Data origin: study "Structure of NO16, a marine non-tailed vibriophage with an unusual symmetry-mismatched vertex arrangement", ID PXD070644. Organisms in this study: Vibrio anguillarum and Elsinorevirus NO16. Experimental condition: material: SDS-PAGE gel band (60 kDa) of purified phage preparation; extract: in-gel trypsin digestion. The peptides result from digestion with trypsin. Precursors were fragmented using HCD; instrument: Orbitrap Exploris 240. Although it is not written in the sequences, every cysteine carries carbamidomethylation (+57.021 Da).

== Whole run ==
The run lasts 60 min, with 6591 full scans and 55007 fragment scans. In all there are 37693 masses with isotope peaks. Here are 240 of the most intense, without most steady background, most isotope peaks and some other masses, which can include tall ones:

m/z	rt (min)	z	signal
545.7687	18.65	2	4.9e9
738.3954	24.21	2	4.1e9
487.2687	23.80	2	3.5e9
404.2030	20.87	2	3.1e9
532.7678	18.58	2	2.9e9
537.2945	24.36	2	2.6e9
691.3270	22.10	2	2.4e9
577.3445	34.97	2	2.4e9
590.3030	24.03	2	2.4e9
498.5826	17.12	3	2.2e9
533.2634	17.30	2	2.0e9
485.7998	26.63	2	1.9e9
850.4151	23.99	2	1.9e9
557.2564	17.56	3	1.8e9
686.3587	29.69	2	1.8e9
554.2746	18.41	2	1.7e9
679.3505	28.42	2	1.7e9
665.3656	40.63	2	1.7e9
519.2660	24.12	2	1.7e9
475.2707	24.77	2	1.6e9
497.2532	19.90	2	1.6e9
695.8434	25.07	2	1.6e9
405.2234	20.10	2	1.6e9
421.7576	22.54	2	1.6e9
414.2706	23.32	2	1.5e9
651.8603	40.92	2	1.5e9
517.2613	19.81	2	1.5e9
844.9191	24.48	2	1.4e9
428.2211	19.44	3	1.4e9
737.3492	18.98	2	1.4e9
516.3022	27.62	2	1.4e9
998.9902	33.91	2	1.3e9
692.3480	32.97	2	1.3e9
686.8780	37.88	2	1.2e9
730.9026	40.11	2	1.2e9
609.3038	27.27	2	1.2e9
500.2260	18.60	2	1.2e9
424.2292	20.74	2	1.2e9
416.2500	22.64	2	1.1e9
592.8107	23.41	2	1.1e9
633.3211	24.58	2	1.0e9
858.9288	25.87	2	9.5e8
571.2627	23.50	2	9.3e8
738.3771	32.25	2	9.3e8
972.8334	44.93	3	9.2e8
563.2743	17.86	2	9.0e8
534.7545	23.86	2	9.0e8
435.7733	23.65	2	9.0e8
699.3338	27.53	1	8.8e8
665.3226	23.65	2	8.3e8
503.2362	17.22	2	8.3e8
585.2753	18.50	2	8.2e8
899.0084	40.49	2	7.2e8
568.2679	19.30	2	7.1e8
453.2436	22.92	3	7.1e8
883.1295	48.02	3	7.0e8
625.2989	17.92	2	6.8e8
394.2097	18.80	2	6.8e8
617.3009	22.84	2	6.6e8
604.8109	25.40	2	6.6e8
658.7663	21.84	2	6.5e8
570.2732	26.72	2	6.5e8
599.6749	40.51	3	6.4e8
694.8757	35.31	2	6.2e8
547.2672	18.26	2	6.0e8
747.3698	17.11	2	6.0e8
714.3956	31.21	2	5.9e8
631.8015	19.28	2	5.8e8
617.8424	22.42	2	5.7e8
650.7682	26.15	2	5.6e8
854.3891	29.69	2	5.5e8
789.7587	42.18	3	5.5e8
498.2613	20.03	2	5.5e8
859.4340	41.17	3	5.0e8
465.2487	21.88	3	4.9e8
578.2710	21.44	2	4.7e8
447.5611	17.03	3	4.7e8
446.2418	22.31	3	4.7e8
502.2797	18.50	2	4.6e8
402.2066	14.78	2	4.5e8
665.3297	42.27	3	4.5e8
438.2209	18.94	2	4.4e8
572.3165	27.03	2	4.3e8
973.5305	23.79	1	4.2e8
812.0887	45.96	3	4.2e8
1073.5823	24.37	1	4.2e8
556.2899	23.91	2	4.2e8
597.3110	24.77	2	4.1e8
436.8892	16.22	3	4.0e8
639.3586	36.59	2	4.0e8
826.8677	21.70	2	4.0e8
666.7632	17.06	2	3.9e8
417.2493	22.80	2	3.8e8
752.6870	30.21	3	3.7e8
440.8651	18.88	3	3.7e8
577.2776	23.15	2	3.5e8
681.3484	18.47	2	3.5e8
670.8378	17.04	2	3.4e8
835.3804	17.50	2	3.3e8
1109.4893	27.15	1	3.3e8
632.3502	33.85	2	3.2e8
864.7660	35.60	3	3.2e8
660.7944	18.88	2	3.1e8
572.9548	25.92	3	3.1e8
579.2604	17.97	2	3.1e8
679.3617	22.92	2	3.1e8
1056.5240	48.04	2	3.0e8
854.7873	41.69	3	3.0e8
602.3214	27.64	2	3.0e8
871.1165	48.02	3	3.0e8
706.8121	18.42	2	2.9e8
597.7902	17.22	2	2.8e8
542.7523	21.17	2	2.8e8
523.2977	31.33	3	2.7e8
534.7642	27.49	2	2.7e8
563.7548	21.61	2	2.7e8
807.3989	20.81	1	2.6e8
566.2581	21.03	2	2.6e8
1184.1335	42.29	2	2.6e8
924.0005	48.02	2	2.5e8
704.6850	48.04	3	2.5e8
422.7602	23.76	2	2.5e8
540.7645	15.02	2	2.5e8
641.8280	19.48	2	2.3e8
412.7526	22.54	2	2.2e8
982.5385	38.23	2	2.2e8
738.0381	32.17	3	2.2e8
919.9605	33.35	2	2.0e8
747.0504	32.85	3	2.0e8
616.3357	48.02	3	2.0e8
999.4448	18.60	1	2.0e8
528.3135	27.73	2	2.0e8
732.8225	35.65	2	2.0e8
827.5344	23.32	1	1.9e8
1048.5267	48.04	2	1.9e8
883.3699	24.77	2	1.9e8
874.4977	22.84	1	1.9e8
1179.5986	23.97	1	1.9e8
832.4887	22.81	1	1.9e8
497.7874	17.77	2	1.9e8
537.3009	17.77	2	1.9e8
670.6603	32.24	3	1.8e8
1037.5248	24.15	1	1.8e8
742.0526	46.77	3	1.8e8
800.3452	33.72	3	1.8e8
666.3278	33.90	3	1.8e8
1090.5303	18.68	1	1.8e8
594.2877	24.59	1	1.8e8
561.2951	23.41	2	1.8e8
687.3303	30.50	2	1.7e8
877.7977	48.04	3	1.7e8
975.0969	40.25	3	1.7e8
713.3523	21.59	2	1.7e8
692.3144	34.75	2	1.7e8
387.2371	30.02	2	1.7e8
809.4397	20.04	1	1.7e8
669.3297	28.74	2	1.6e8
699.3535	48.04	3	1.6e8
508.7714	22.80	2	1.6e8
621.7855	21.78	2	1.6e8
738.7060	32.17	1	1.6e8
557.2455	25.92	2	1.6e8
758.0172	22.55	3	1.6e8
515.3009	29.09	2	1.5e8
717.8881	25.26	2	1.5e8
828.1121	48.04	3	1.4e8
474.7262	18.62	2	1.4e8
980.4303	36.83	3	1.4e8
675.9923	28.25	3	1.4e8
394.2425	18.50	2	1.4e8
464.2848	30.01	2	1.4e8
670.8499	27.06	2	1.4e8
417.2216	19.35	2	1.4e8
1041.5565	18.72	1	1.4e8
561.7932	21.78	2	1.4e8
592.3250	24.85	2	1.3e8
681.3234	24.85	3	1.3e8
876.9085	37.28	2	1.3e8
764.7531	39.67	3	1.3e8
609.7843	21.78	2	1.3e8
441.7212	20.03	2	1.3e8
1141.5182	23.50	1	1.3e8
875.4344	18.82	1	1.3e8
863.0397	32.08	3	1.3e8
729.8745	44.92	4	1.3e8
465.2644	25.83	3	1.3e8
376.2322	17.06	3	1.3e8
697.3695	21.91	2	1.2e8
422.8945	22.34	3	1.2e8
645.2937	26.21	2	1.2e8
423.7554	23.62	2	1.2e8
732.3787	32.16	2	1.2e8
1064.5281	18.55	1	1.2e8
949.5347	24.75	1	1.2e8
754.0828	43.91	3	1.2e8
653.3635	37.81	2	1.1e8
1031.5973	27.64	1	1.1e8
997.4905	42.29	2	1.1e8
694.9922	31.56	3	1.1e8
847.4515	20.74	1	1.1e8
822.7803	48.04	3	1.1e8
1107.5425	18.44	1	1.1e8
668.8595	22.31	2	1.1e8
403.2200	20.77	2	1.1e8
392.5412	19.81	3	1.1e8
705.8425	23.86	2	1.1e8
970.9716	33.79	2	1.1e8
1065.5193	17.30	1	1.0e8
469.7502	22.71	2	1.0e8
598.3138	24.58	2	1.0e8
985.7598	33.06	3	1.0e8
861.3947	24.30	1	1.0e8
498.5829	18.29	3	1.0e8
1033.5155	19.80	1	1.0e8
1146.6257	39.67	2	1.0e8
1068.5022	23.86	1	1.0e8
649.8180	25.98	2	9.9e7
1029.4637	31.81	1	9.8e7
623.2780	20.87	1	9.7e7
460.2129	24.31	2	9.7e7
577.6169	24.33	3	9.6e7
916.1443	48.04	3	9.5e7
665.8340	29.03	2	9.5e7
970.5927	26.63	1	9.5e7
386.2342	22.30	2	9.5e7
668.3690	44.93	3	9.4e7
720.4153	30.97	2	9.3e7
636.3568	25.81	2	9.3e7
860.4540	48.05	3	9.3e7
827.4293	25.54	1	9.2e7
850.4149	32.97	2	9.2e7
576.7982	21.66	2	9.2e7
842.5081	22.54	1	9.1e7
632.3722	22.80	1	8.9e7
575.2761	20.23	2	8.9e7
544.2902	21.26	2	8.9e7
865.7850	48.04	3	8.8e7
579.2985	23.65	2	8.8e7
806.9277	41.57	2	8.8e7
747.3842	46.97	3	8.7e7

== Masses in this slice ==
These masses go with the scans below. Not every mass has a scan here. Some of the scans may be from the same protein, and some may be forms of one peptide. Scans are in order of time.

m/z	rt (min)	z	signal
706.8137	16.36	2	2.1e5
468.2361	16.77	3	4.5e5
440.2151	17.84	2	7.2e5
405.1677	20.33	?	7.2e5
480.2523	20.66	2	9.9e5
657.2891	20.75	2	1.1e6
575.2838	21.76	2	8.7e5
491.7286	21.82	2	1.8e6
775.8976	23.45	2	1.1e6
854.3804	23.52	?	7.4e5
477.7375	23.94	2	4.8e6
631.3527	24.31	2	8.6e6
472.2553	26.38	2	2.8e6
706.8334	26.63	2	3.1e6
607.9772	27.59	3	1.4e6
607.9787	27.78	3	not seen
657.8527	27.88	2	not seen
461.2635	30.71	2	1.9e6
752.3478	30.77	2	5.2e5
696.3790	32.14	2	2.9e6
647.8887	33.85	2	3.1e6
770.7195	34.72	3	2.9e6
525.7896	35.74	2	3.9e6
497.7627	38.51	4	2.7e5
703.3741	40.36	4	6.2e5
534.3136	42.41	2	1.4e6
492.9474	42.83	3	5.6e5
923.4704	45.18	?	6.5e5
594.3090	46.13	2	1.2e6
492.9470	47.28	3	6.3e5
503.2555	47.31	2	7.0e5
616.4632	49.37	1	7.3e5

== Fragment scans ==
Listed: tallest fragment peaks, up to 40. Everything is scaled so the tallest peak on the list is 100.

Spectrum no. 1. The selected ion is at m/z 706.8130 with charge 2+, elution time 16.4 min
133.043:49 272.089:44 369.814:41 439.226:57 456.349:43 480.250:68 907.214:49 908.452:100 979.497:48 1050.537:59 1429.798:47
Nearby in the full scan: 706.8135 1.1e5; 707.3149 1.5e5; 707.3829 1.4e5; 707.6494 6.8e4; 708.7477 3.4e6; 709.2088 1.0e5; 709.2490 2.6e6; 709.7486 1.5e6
Call: SDCAANQQVTYR (probable)
Marked peaks:
mz,ion
439.23,y3
908.45,y7
979.50,y8
1050.54,y9
133.04,immonium C(cam)

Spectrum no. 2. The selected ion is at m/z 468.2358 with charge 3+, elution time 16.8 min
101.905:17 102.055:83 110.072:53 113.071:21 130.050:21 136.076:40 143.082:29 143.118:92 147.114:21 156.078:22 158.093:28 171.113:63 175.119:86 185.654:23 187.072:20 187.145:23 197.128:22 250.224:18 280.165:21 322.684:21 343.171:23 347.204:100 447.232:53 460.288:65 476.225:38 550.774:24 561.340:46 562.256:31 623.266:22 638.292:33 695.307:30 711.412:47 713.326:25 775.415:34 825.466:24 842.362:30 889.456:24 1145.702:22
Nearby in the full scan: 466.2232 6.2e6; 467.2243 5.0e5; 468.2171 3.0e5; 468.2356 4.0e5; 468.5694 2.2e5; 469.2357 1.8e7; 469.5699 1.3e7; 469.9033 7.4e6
Call: EGRPSEGETLTAR (secure)
Marked peaks:
mz,ion
175.12,y1
347.20,y3
460.29,y4
561.34,y5
187.07,b2
343.17,b3
713.33,b7
842.36,b8
158.09,y1-NH3
638.29,b6-H2O
695.31,b7-H2O
102.06,a1

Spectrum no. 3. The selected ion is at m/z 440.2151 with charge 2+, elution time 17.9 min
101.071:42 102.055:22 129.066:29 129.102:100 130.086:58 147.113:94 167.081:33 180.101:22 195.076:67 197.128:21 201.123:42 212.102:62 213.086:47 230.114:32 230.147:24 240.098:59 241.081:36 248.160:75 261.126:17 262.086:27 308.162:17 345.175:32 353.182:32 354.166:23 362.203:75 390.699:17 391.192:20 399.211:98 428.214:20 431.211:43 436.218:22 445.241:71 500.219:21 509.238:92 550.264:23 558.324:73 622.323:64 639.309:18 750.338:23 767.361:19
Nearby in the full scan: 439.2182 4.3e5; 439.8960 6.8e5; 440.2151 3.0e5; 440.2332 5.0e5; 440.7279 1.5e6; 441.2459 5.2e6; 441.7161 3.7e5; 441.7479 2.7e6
Call: QELM[Oxidation]NTK (secure)
Marked peaks:
mz,ion
147.11,y1
248.16,y2
362.20,y3
509.24,y4
622.32,y5
129.10,y1-H2O
130.09,y1-NH3
230.15,y2-H2O
345.18,y3-NH3
445.24,y4-CH4SO
558.32,y5-CH4SO
240.10,b2-H2O
241.08,b2-NH3
353.18,b3-H2O
354.17,b3-NH3
500.22,b4-H2O
101.07,a1
230.11,a2
431.21,p-H2O++
261.13,internal LM[Oxidation]
262.09,internal M[Oxidation]N
102.06,immonium E

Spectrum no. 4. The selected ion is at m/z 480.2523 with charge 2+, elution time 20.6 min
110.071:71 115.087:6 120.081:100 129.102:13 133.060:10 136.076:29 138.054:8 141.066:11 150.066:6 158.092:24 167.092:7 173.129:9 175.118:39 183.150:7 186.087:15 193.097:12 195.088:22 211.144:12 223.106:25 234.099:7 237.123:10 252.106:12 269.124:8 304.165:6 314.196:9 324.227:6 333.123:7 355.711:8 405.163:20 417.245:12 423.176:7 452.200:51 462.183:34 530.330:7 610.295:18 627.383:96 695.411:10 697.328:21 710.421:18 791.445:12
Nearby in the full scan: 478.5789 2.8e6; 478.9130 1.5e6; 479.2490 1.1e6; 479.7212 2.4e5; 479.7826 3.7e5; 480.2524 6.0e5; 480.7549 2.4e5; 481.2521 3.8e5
Call: NAM[Oxidation]PLLER (secure)
Marked peaks:
mz,ion
175.12,y1
304.17,y2
417.25,y3
530.33,y4
627.38,y5
314.20,y5++
186.09,b2
333.12,b3
710.42,y6-CH4SO
269.12,b3-CH4SO
158.09,a2
324.23,internal PLL

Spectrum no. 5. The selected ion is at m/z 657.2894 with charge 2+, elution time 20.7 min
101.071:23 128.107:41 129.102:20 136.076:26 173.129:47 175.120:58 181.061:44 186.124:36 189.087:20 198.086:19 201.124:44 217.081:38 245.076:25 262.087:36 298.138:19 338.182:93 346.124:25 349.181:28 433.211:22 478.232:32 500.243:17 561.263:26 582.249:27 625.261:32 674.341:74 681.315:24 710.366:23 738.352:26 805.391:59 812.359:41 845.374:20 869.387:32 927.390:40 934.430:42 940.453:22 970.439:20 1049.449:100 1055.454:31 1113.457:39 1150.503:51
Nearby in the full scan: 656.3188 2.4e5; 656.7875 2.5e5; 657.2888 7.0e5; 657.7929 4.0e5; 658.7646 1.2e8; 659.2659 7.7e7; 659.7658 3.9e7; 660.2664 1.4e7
Call: VTDEMLM[Oxidation]ESSR (secure)
Marked peaks:
mz,ion
175.12,y1
349.18,y3
478.23,y4
625.26,y5
738.35,y6
869.39,y7
1113.46,y9
201.12,b2
561.26,y5-CH4SO
805.39,y7-CH4SO
934.43,y8-CH4SO
1150.50,y10-CH4SO
298.14,b3-H2O
173.13,a2
346.12,internal TDE

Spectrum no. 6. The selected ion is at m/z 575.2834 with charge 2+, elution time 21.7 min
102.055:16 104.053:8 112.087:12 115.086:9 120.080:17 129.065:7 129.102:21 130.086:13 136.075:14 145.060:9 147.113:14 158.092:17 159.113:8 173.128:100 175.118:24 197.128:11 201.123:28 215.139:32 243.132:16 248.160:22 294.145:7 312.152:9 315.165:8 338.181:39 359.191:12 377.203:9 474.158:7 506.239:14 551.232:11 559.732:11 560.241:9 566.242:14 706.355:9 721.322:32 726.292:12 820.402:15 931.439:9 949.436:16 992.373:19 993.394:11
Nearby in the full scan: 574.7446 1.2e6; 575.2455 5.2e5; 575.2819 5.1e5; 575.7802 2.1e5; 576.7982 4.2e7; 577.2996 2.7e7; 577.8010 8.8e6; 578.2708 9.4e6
Call: SLENSLEETK (secure)
Marked peaks:
mz,ion
147.11,y1
248.16,y2
377.20,y3
506.24,y4
706.36,y6
820.40,y7
949.44,y8
201.12,b2
129.10,y1-H2O
130.09,y1-NH3
359.19,y3-H2O
931.44,y8-H2O
312.15,b3-H2O
173.13,a2
215.14,internal LE-CO
243.13,internal LE
315.17,internal NSL
102.06,immonium E

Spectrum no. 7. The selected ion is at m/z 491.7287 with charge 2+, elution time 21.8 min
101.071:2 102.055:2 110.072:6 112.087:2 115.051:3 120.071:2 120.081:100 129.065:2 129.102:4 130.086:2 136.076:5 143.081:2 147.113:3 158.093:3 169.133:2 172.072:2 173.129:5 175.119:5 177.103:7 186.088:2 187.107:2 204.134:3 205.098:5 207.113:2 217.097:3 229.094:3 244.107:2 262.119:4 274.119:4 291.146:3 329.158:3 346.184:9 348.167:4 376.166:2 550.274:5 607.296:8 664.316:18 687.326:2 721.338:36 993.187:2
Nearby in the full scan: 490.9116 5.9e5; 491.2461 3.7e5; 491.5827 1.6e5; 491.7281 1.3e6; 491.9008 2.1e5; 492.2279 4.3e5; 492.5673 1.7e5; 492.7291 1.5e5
Call: GGFGGGGFGGGR (secure)
Marked peaks:
mz,ion
175.12,y1
346.18,y4
550.27,y6
607.30,y7
664.32,y8
721.34,y9
115.05,b2
262.12,b3
376.17,b5
158.09,y1-NH3
329.16,y4-NH3
244.11,b3-H2O
348.17,a5
172.07,internal GGG
177.10,internal GF-CO
205.10,internal GF
229.09,internal GGGG
112.09,immonium R-NH3
120.08,immonium F

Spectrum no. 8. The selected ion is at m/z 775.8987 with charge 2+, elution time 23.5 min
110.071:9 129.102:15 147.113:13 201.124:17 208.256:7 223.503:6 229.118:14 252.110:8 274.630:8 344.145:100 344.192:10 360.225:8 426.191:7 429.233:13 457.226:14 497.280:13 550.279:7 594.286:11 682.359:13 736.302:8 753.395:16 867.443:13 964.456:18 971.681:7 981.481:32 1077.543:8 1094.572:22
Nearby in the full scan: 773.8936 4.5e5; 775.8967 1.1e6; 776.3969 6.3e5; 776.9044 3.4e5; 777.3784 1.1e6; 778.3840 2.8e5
Call: IDDLLNNAANHNVK (secure)
Marked peaks:
mz,ion
147.11,y1
360.23,y3
497.28,y4
682.36,y6
753.40,y7
867.44,y8
981.48,y9
1094.57,y10
229.12,b2
344.15,b3
457.23,b4
129.10,y1-H2O
964.46,y9-NH3
1077.54,y10-NH3
201.12,a2
429.23,a4
252.11,internal NH
110.07,immonium H

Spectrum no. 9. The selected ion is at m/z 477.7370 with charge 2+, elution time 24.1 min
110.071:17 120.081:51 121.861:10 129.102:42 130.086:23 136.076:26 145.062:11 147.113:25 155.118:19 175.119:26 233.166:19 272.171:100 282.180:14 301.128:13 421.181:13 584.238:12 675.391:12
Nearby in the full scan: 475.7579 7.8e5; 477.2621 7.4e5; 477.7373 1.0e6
Call: unidentified

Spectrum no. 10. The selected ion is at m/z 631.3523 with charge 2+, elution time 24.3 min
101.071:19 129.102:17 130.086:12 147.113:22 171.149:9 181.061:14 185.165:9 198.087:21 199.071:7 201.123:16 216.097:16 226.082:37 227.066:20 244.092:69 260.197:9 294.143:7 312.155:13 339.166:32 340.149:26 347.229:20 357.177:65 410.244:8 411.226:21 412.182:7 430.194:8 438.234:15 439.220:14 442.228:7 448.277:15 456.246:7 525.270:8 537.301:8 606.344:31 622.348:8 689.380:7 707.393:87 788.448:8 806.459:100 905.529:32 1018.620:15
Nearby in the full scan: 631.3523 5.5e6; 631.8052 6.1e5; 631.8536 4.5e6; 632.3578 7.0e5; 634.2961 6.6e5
Call: QDLVVTGTTSIK (secure)
Marked peaks:
mz,ion
147.11,y1
260.20,y2
347.23,y3
448.28,y4
606.34,y6
707.39,y7
806.46,y8
905.53,y9
1018.62,y10
244.09,b2
357.18,b3
456.25,b4
129.10,y1-H2O
130.09,y1-NH3
689.38,y7-H2O
788.45,y8-H2O
226.08,b2-H2O
227.07,b2-NH3
339.17,b3-H2O
340.15,b3-NH3
438.23,b4-H2O
439.22,b4-NH3
537.30,b5-H2O
101.07,a1
216.10,a2
622.35,p-H2O++
201.12,internal VT

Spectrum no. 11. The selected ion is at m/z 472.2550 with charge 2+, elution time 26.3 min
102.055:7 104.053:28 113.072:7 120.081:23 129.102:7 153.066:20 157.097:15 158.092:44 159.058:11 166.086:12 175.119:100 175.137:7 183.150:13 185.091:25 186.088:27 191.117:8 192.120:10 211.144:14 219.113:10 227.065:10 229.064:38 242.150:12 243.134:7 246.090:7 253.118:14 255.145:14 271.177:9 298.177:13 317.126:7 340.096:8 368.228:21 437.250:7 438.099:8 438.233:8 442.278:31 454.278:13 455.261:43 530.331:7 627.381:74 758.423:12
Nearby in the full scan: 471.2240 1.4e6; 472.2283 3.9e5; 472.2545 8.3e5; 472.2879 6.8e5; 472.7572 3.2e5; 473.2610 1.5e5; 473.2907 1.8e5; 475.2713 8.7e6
Compared with scan 4, this peptide measures about 15.99 Da lighter. Recurring here: that scan's b2, y1, y4 and y5. Shifted by that mass: scan 4's b3 to 317.13.
Call: NAMPLLER (secure)
Marked peaks:
mz,ion
175.12,y1
530.33,y4
627.38,y5
758.42,y6
186.09,b2
317.13,b3
158.09,a2
102.06,immonium E
104.05,immonium M

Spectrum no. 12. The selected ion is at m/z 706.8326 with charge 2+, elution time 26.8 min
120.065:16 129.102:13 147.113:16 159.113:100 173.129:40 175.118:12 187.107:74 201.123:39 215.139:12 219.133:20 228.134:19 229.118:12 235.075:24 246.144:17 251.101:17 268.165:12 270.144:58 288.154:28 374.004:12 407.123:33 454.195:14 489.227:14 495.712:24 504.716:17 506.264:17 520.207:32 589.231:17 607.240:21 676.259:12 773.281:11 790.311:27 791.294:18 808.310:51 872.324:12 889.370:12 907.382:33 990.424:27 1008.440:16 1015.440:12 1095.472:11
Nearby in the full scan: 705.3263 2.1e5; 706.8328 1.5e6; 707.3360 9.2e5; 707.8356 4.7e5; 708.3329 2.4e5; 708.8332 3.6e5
Call: M[Oxidation]SGDLSSNVTVSVT (secure)
Marked peaks:
mz,ion
120.07,y1
219.13,y2
235.08,b2
407.12,b4
520.21,b5
607.24,b6
808.31,b8
907.38,b9
1008.44,b10
201.12,y2-H2O
288.15,y3-H2O
589.23,b6-H2O
676.26,b7-H2O
790.31,b8-H2O
791.29,b8-NH3
889.37,b9-H2O
990.42,b10-H2O
159.11,internal VS-CO
187.11,internal VS
229.12,internal DL

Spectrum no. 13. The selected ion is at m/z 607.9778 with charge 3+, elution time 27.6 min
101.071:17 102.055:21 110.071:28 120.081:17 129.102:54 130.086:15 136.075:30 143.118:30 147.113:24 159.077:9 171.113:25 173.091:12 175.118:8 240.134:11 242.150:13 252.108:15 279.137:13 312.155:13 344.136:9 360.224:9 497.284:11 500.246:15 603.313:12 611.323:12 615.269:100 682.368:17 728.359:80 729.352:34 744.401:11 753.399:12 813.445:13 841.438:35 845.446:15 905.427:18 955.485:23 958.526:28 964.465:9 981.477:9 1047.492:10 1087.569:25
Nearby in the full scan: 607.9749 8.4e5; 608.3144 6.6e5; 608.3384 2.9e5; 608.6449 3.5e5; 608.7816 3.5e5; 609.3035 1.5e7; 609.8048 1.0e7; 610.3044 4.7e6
Relative to scan 8, this peptide measures about 271.13 Da heavier. Shared peaks include scan 8's y1, y3, y4, y6, y7 and y9. Moved by the same mass: scan 8's b2 to 500.25 (b4 here), b3 to 615.27 (b5 here), b4 to 728.36 (b6 here).
Call: DRIDDLLNNAANHNVK (secure)
Marked peaks:
mz,ion
147.11,y1
360.22,y3
497.28,y4
611.32,y5
682.37,y6
753.40,y7
981.48,y9
500.25,b4
615.27,b5
728.36,b6
841.44,b7
955.49,b8
129.10,y1-H2O
130.09,y1-NH3
964.47,y9-NH3
845.45,y15-NH3++
813.45,a7
252.11,internal NH
110.07,immonium H

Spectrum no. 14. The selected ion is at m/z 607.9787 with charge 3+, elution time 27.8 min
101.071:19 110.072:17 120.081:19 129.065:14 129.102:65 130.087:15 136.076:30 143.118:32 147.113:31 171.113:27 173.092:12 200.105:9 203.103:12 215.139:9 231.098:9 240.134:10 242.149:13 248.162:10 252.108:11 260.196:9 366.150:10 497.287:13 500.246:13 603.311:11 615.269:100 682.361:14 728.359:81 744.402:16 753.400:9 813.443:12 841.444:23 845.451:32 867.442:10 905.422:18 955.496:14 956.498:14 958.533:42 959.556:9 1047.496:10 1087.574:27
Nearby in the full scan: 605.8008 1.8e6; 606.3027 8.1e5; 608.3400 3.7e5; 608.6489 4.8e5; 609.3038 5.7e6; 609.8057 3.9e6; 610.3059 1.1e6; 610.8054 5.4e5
The same precursor as scan 13 and at about the same time. Recurring here: scan 13's b5, b6, b7, b8, y1, y4, y6 and y7.
Call: DRIDDLLNNAANHNVK (secure)
Marked peaks:
mz,ion
147.11,y1
497.29,y4
682.36,y6
753.40,y7
867.44,y8
500.25,b4
615.27,b5
728.36,b6
841.44,b7
955.50,b8
129.10,y1-H2O
130.09,y1-NH3
845.45,y15-NH3++
813.44,a7
252.11,internal NH
366.15,internal NHN
110.07,immonium H
956.50,b8 13C

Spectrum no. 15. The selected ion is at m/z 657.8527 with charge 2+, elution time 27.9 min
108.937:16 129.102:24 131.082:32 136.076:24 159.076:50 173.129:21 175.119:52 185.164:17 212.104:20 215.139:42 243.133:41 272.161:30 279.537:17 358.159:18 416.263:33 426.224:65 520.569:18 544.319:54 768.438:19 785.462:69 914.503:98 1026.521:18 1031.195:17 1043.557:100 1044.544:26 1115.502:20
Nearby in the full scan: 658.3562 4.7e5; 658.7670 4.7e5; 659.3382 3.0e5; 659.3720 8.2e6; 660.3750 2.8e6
Call: SALEEQLQQIR (secure)
Marked peaks:
mz,ion
175.12,y1
416.26,y3
544.32,y4
785.46,y6
914.50,y7
1043.56,y8
159.08,b2
272.16,b3
768.44,y6-NH3
1026.52,y8-NH3
131.08,a2
215.14,internal LE-CO
243.13,internal LE

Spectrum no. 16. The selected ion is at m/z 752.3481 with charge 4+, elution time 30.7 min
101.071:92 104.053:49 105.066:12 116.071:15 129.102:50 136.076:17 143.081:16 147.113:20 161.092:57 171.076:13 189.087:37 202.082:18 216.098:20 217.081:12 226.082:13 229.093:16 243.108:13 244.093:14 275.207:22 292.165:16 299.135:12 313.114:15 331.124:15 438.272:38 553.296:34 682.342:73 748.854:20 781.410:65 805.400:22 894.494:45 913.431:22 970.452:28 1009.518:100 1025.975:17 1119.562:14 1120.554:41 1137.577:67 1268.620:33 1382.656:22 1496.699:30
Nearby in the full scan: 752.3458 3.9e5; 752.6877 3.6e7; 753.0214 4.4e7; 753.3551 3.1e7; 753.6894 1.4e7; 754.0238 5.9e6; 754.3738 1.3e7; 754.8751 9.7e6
Call: no reliable match
A peptide near this m/z would explain some peaks: TSQNSELNNMQDLVEDYKK, 3+, precursor 752.68. Ions: y1 147.11, b2 189.09, y2 275.21, y3 438.27, y4 553.30, y5 682.34, y6 781.41, y7 894.49, y8 1009.52, y9 1137.58, y10 1268.62, y11 1382.66, y12 1496.70

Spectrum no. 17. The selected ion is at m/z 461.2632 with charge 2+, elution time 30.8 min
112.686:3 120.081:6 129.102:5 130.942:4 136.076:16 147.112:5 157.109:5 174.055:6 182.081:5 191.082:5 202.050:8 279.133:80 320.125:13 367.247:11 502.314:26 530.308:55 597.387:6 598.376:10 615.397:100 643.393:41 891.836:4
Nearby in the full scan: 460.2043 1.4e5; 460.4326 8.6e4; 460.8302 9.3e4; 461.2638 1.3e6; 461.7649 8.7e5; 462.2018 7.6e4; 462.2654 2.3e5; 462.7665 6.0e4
Call: RPLYIPY (probable)
Marked peaks:
mz,ion
182.08,y1
279.13,y2
367.25,b3
530.31,b4
643.39,b5
502.31,a4
615.40,a5
136.08,immonium Y

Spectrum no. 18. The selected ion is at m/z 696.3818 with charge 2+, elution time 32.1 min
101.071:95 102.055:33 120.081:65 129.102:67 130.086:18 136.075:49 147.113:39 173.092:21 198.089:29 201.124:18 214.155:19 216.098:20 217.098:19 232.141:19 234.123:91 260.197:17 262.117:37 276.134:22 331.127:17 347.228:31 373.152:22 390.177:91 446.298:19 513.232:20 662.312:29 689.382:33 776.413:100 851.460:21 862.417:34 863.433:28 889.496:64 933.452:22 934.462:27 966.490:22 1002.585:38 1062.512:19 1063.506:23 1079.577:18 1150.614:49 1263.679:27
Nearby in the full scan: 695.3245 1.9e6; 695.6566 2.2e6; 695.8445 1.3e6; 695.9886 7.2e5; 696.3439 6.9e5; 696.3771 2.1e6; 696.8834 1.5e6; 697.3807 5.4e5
Call: NFQLLSGGEVTVK (secure)
Marked peaks:
mz,ion
147.11,y1
347.23,y3
446.30,y4
689.38,y7
776.41,y8
889.50,y9
1002.59,y10
262.12,b2
390.18,b3
129.10,y1-H2O
130.09,y1-NH3
373.15,b3-NH3
234.12,a2
201.12,internal LS
276.13,internal FQ
331.13,internal SGGE
101.07,immonium Q
102.06,immonium E
120.08,immonium F

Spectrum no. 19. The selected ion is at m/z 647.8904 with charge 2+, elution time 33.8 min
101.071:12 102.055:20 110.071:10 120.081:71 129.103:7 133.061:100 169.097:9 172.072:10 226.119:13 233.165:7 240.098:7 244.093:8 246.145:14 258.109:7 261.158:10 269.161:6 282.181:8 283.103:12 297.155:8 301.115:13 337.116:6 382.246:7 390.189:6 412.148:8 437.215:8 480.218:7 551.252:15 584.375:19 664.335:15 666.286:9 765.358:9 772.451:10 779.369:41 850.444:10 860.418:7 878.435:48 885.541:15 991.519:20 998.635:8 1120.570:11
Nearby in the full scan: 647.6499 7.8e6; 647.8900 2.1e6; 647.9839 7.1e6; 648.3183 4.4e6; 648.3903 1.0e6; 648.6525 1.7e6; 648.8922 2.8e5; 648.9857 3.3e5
Call: AGPALLSTPLLNK (secure)
Marked peaks:
mz,ion
261.16,y2
584.38,y5
772.45,y7
885.54,y8
998.64,y9
226.12,b3
297.16,b4
129.10,y1-H2O
101.07,a2
269.16,a4

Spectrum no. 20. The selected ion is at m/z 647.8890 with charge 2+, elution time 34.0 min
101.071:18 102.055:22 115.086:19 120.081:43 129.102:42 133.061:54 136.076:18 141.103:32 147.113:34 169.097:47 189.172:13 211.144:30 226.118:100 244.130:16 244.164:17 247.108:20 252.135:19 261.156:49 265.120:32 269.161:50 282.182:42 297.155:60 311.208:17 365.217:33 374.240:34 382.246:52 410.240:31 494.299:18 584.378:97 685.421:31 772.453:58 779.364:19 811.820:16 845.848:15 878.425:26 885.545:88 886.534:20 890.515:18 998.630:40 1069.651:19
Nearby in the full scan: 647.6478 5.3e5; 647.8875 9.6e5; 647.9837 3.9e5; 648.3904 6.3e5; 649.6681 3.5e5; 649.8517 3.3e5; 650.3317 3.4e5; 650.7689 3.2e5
Same precursor as scan 19 and at about the same time. The peaks in common include scan 19's b3, b4, y2, y5, y7, y8 and y9.
Call: AGPALLSTPLLNK (secure)
Marked peaks:
mz,ion
147.11,y1
261.16,y2
374.24,y3
584.38,y5
685.42,y6
772.45,y7
885.55,y8
998.63,y9
1069.65,y10
226.12,b3
297.16,b4
410.24,b5
129.10,y1-H2O
244.13,y2-NH3
101.07,a2
269.16,a4
382.25,a5
141.10,internal PA-CO
169.10,internal PA
211.14,internal PL
282.18,internal PAL

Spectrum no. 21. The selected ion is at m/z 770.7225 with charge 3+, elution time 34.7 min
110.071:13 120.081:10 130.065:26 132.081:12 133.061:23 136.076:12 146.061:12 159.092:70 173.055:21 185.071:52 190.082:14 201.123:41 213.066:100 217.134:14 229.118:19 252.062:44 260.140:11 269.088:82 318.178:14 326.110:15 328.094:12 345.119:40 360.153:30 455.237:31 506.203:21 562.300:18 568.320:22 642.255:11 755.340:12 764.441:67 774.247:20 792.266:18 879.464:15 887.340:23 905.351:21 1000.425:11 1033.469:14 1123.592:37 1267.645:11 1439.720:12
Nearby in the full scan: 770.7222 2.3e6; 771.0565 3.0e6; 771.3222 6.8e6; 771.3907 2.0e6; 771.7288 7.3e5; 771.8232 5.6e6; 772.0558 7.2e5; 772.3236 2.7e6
Call: WTNGEALVATGSPFDPVLHNGK (probable)
Marked peaks:
mz,ion
318.18,y3
455.24,y4
568.32,y5
764.44,y7
879.46,y8
1123.59,y10
562.30,y10++
1267.65,y12
1439.72,y14
642.26,b6-NH3
755.34,b7-NH3
260.14,a2
110.07,immonium H
120.08,immonium F
159.09,immonium W

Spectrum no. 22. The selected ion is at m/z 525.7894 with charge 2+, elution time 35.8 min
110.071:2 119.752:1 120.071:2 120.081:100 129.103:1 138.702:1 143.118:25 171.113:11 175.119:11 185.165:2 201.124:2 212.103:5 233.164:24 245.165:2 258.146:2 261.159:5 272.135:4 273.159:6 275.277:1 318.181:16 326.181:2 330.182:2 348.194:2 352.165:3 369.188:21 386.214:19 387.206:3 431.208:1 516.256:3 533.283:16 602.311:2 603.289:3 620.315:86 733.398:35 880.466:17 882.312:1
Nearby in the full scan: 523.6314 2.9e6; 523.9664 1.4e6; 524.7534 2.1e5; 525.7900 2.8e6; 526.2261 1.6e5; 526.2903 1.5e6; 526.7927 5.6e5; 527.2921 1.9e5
Call: GLFISFPNR (secure)
Marked peaks:
mz,ion
175.12,y1
386.21,y3
533.28,y4
620.32,y5
733.40,y6
880.47,y7
171.11,b2
318.18,b3
272.14,y2-NH3
369.19,y3-NH3
516.26,y4-NH3
603.29,y5-NH3
143.12,a2
201.12,internal IS
212.10,internal PN
233.16,internal LF-CO
261.16,internal LF
330.18,internal FIS-H2O
348.19,internal FIS
120.08,immonium F

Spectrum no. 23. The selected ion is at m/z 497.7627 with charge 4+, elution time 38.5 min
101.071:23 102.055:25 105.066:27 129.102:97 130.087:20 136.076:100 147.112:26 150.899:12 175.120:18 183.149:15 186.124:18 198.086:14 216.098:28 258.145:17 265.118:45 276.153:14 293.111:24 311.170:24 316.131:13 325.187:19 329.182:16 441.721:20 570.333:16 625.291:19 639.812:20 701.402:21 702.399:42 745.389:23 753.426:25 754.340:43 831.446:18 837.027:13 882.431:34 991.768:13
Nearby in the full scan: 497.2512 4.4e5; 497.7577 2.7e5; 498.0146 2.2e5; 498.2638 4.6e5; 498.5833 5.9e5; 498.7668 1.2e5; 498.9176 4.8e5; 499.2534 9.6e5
Call: unknown

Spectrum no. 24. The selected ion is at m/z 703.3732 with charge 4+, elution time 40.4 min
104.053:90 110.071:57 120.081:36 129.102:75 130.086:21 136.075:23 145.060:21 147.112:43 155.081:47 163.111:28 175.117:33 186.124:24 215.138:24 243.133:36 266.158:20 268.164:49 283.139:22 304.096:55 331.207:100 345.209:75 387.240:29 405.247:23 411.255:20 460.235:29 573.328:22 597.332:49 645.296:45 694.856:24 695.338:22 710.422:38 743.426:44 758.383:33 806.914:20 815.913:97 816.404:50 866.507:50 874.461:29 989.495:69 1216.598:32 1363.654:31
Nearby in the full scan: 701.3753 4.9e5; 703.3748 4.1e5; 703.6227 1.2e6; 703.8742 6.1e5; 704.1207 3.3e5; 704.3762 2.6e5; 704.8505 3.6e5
Call: NGKPTVLVGVSGAPGLFSEEIITEMHK (probable)
Marked peaks:
mz,ion
147.11,y1
645.30,y5
758.38,y6
1216.60,y10
1363.65,y11
815.91,y14++
597.33,b6
710.42,b7
405.25,b8++
866.51,b9
129.10,y1-H2O
130.09,y1-NH3
266.16,y2-H2O
806.91,y14-H2O++
283.14,b3-NH3
145.06,internal SG
155.08,internal PG
186.12,internal GK
215.14,internal IT
243.13,internal EI
268.16,internal PGL
104.05,immonium M
110.07,immonium H
120.08,immonium F

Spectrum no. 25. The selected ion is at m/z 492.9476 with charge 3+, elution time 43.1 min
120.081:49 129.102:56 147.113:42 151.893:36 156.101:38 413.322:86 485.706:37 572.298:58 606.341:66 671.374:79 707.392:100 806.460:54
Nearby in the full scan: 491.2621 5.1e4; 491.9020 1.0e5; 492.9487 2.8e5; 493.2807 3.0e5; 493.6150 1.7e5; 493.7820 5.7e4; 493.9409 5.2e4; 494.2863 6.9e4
Relative to scan 10, the neutral mass is about 215.13 Da heavier. Shared peaks include scan 10's y1, y6, y7 and y8. Moved by the same mass: that scan's b3 to 572.30 (b5 here), b4 to 671.37 (b6 here).
Call: SKQDLVVTGTTSIK (probable)
Marked peaks:
mz,ion
147.11,y1
606.34,y6
707.39,y7
806.46,y8
572.30,b5
671.37,b6
129.10,y1-H2O

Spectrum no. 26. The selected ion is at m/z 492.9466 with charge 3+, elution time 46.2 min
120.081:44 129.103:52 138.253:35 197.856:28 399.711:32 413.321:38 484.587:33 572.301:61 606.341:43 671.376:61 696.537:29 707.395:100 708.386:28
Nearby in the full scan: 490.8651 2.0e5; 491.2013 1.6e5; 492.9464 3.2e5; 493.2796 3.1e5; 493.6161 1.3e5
The same precursor as scan 25, but 3 min later. Recurring here: scan 25's b5, b6, y6 and y7.
Call: SKQDLVVTGTTSIK (probable)
Marked peaks:
mz,ion
606.34,y6
707.40,y7
572.30,b5
671.38,b6
129.10,y1-H2O

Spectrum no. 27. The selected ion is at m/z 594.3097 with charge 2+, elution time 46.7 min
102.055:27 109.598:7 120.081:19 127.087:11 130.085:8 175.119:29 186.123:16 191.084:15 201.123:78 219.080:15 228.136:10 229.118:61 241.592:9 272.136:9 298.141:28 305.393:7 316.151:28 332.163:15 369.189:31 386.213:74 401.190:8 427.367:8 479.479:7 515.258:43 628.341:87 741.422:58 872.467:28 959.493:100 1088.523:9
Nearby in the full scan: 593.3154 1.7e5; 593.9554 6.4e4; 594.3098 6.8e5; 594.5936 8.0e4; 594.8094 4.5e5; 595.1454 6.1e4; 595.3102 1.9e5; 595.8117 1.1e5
Call: VESMLIEPNR (secure)
Marked peaks:
mz,ion
175.12,y1
386.21,y3
515.26,y4
628.34,y5
741.42,y6
872.47,y7
959.49,y8
1088.52,y9
229.12,b2
316.15,b3
272.14,y2-NH3
369.19,y3-NH3
298.14,b3-H2O
201.12,a2
191.08,internal SM-CO
219.08,internal SM
332.16,internal SML
102.06,immonium E

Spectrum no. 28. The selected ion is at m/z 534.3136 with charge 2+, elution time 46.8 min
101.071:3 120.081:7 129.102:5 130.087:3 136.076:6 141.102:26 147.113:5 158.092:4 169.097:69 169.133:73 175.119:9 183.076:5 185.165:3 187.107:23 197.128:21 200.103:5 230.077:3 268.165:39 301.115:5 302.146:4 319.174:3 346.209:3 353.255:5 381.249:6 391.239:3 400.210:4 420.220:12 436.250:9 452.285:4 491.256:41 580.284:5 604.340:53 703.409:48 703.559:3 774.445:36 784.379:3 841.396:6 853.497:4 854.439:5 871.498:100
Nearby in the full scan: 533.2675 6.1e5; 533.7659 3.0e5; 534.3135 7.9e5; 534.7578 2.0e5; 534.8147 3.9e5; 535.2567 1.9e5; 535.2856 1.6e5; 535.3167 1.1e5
Call: PVPAVIATSGR (secure)
Marked peaks:
mz,ion
175.12,y1
319.17,y3
420.22,y4
491.26,y5
604.34,y6
703.41,y7
774.45,y8
871.50,y9
436.25,y9++
197.13,b2
158.09,y1-NH3
302.15,y3-NH3
169.13,a2
141.10,internal PA-CO
169.10,internal PA
268.17,internal VPA
381.25,internal PAVI
452.29,internal PAVIA

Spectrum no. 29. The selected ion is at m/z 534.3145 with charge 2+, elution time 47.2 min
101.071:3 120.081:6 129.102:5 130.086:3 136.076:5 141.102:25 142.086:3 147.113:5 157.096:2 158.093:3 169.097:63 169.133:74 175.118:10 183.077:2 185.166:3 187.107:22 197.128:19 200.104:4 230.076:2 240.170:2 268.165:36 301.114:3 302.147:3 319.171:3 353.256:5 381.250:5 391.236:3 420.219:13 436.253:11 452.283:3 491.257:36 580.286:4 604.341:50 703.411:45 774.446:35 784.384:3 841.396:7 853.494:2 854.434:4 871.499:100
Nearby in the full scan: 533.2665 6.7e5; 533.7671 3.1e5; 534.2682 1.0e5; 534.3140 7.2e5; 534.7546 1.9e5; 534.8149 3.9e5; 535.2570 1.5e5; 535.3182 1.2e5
The same precursor as scan 28 and at about the same time. Recurring here: that scan's y3, y4, y5, y6, y7, y8, y9 and y9++.
Call: PVPAVIATSGR (secure)
Marked peaks:
mz,ion
175.12,y1
319.17,y3
420.22,y4
491.26,y5
604.34,y6
703.41,y7
774.45,y8
871.50,y9
436.25,y9++
197.13,b2
158.09,y1-NH3
302.15,y3-NH3
853.49,y9-H2O
169.13,a2
141.10,internal PA-CO
169.10,internal PA
268.17,internal VPA
381.25,internal PAVI
452.28,internal PAVIA

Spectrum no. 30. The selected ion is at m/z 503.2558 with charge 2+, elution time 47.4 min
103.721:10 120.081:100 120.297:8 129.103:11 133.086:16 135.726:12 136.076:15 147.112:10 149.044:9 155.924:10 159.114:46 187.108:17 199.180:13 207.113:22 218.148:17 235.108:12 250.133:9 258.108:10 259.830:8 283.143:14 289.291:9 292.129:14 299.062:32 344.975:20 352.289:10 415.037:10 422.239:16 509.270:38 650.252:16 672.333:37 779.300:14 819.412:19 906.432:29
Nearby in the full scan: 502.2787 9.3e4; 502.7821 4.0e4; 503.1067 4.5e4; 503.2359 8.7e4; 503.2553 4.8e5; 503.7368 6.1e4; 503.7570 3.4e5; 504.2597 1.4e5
Call: VSFYSGFAK (secure)
Marked peaks:
mz,ion
147.11,y1
218.15,y2
422.24,y4
509.27,y5
672.33,y6
906.43,y8
187.11,b2
129.10,y1-H2O
159.11,a2
207.11,internal SF-CO
235.11,internal SF
292.13,internal SGF
120.08,immonium F
136.08,immonium Y

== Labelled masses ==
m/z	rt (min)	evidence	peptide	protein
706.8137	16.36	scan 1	SDCAANQQVTYR	-
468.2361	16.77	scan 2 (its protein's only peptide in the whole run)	EGRPSEGETLTAR	pnp (rests on one peptide)
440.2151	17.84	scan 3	QELM[Oxidation]NTK	-
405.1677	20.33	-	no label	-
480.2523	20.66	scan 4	NAM[Oxidation]PLLER	maeA
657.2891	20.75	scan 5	VTDEMLM[Oxidation]ESSR	maeA
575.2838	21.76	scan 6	SLENSLEETK	-
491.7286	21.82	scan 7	GGFGGGGFGGGR	-
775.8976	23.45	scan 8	IDDLLNNAANHNVK	maeA
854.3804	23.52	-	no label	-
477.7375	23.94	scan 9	no label	-
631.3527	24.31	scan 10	QDLVVTGTTSIK	DUF5666 domain-containing protein (A0AAW4AR97)
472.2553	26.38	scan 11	NAMPLLER	maeA
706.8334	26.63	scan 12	M[Oxidation]SGDLSSNVTVSVT	-
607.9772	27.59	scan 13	DRIDDLLNNAANHNVK	maeA
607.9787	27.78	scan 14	DRIDDLLNNAANHNVK	maeA
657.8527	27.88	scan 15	SALEEQLQQIR	-
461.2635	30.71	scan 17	RPLYIPY	maeA
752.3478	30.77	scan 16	no label	-
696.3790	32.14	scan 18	NFQLLSGGEVTVK	DUF5666 domain-containing protein (A0AAW4AR97)
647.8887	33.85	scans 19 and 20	AGPALLSTPLLNK	maeA
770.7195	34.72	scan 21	WTNGEALVATGSPFDPVLHNGK	maeA
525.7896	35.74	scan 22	GLFISFPNR	maeA
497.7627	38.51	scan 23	no label	-
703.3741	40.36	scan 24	NGKPTVLVGVSGAPGLFSEEIITEMHK	maeA
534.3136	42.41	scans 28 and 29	PVPAVIATSGR	DUF5666 domain-containing protein (A0AAW4AR97)
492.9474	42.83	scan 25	SKQDLVVTGTTSIK	DUF5666 domain-containing protein (A0AAW4AR97)
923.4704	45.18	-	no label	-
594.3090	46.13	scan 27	VESMLIEPNR	DUF5666 domain-containing protein (A0AAW4AR97)
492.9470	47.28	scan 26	SKQDLVVTGTTSIK	DUF5666 domain-containing protein (A0AAW4AR97)
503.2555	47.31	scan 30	VSFYSGFAK	DUF5666 domain-containing protein (A0AAW4AR97)
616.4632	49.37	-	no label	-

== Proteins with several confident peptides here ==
- Scans 4, 5, 8, 11, 13, 14, 17, 19, 20, 21, 22 and 24: 9 peptides of NAD-dependent malic enzyme (maeA, A0AAW4AIY9). These scans cover residues 6-25, 121-145, 249-256, 377-403, 430-451 and 479-489 of its 562 residues.
- Scans 10, 18, 25, 26, 27, 28, 29 and 30: 6 peptides of DUF5666 domain-containing protein (EAY07_15830, A0AAW4AR97). These scans cover residues 10-33, 72-80, 84-97 and 106-115 of its 180 residues.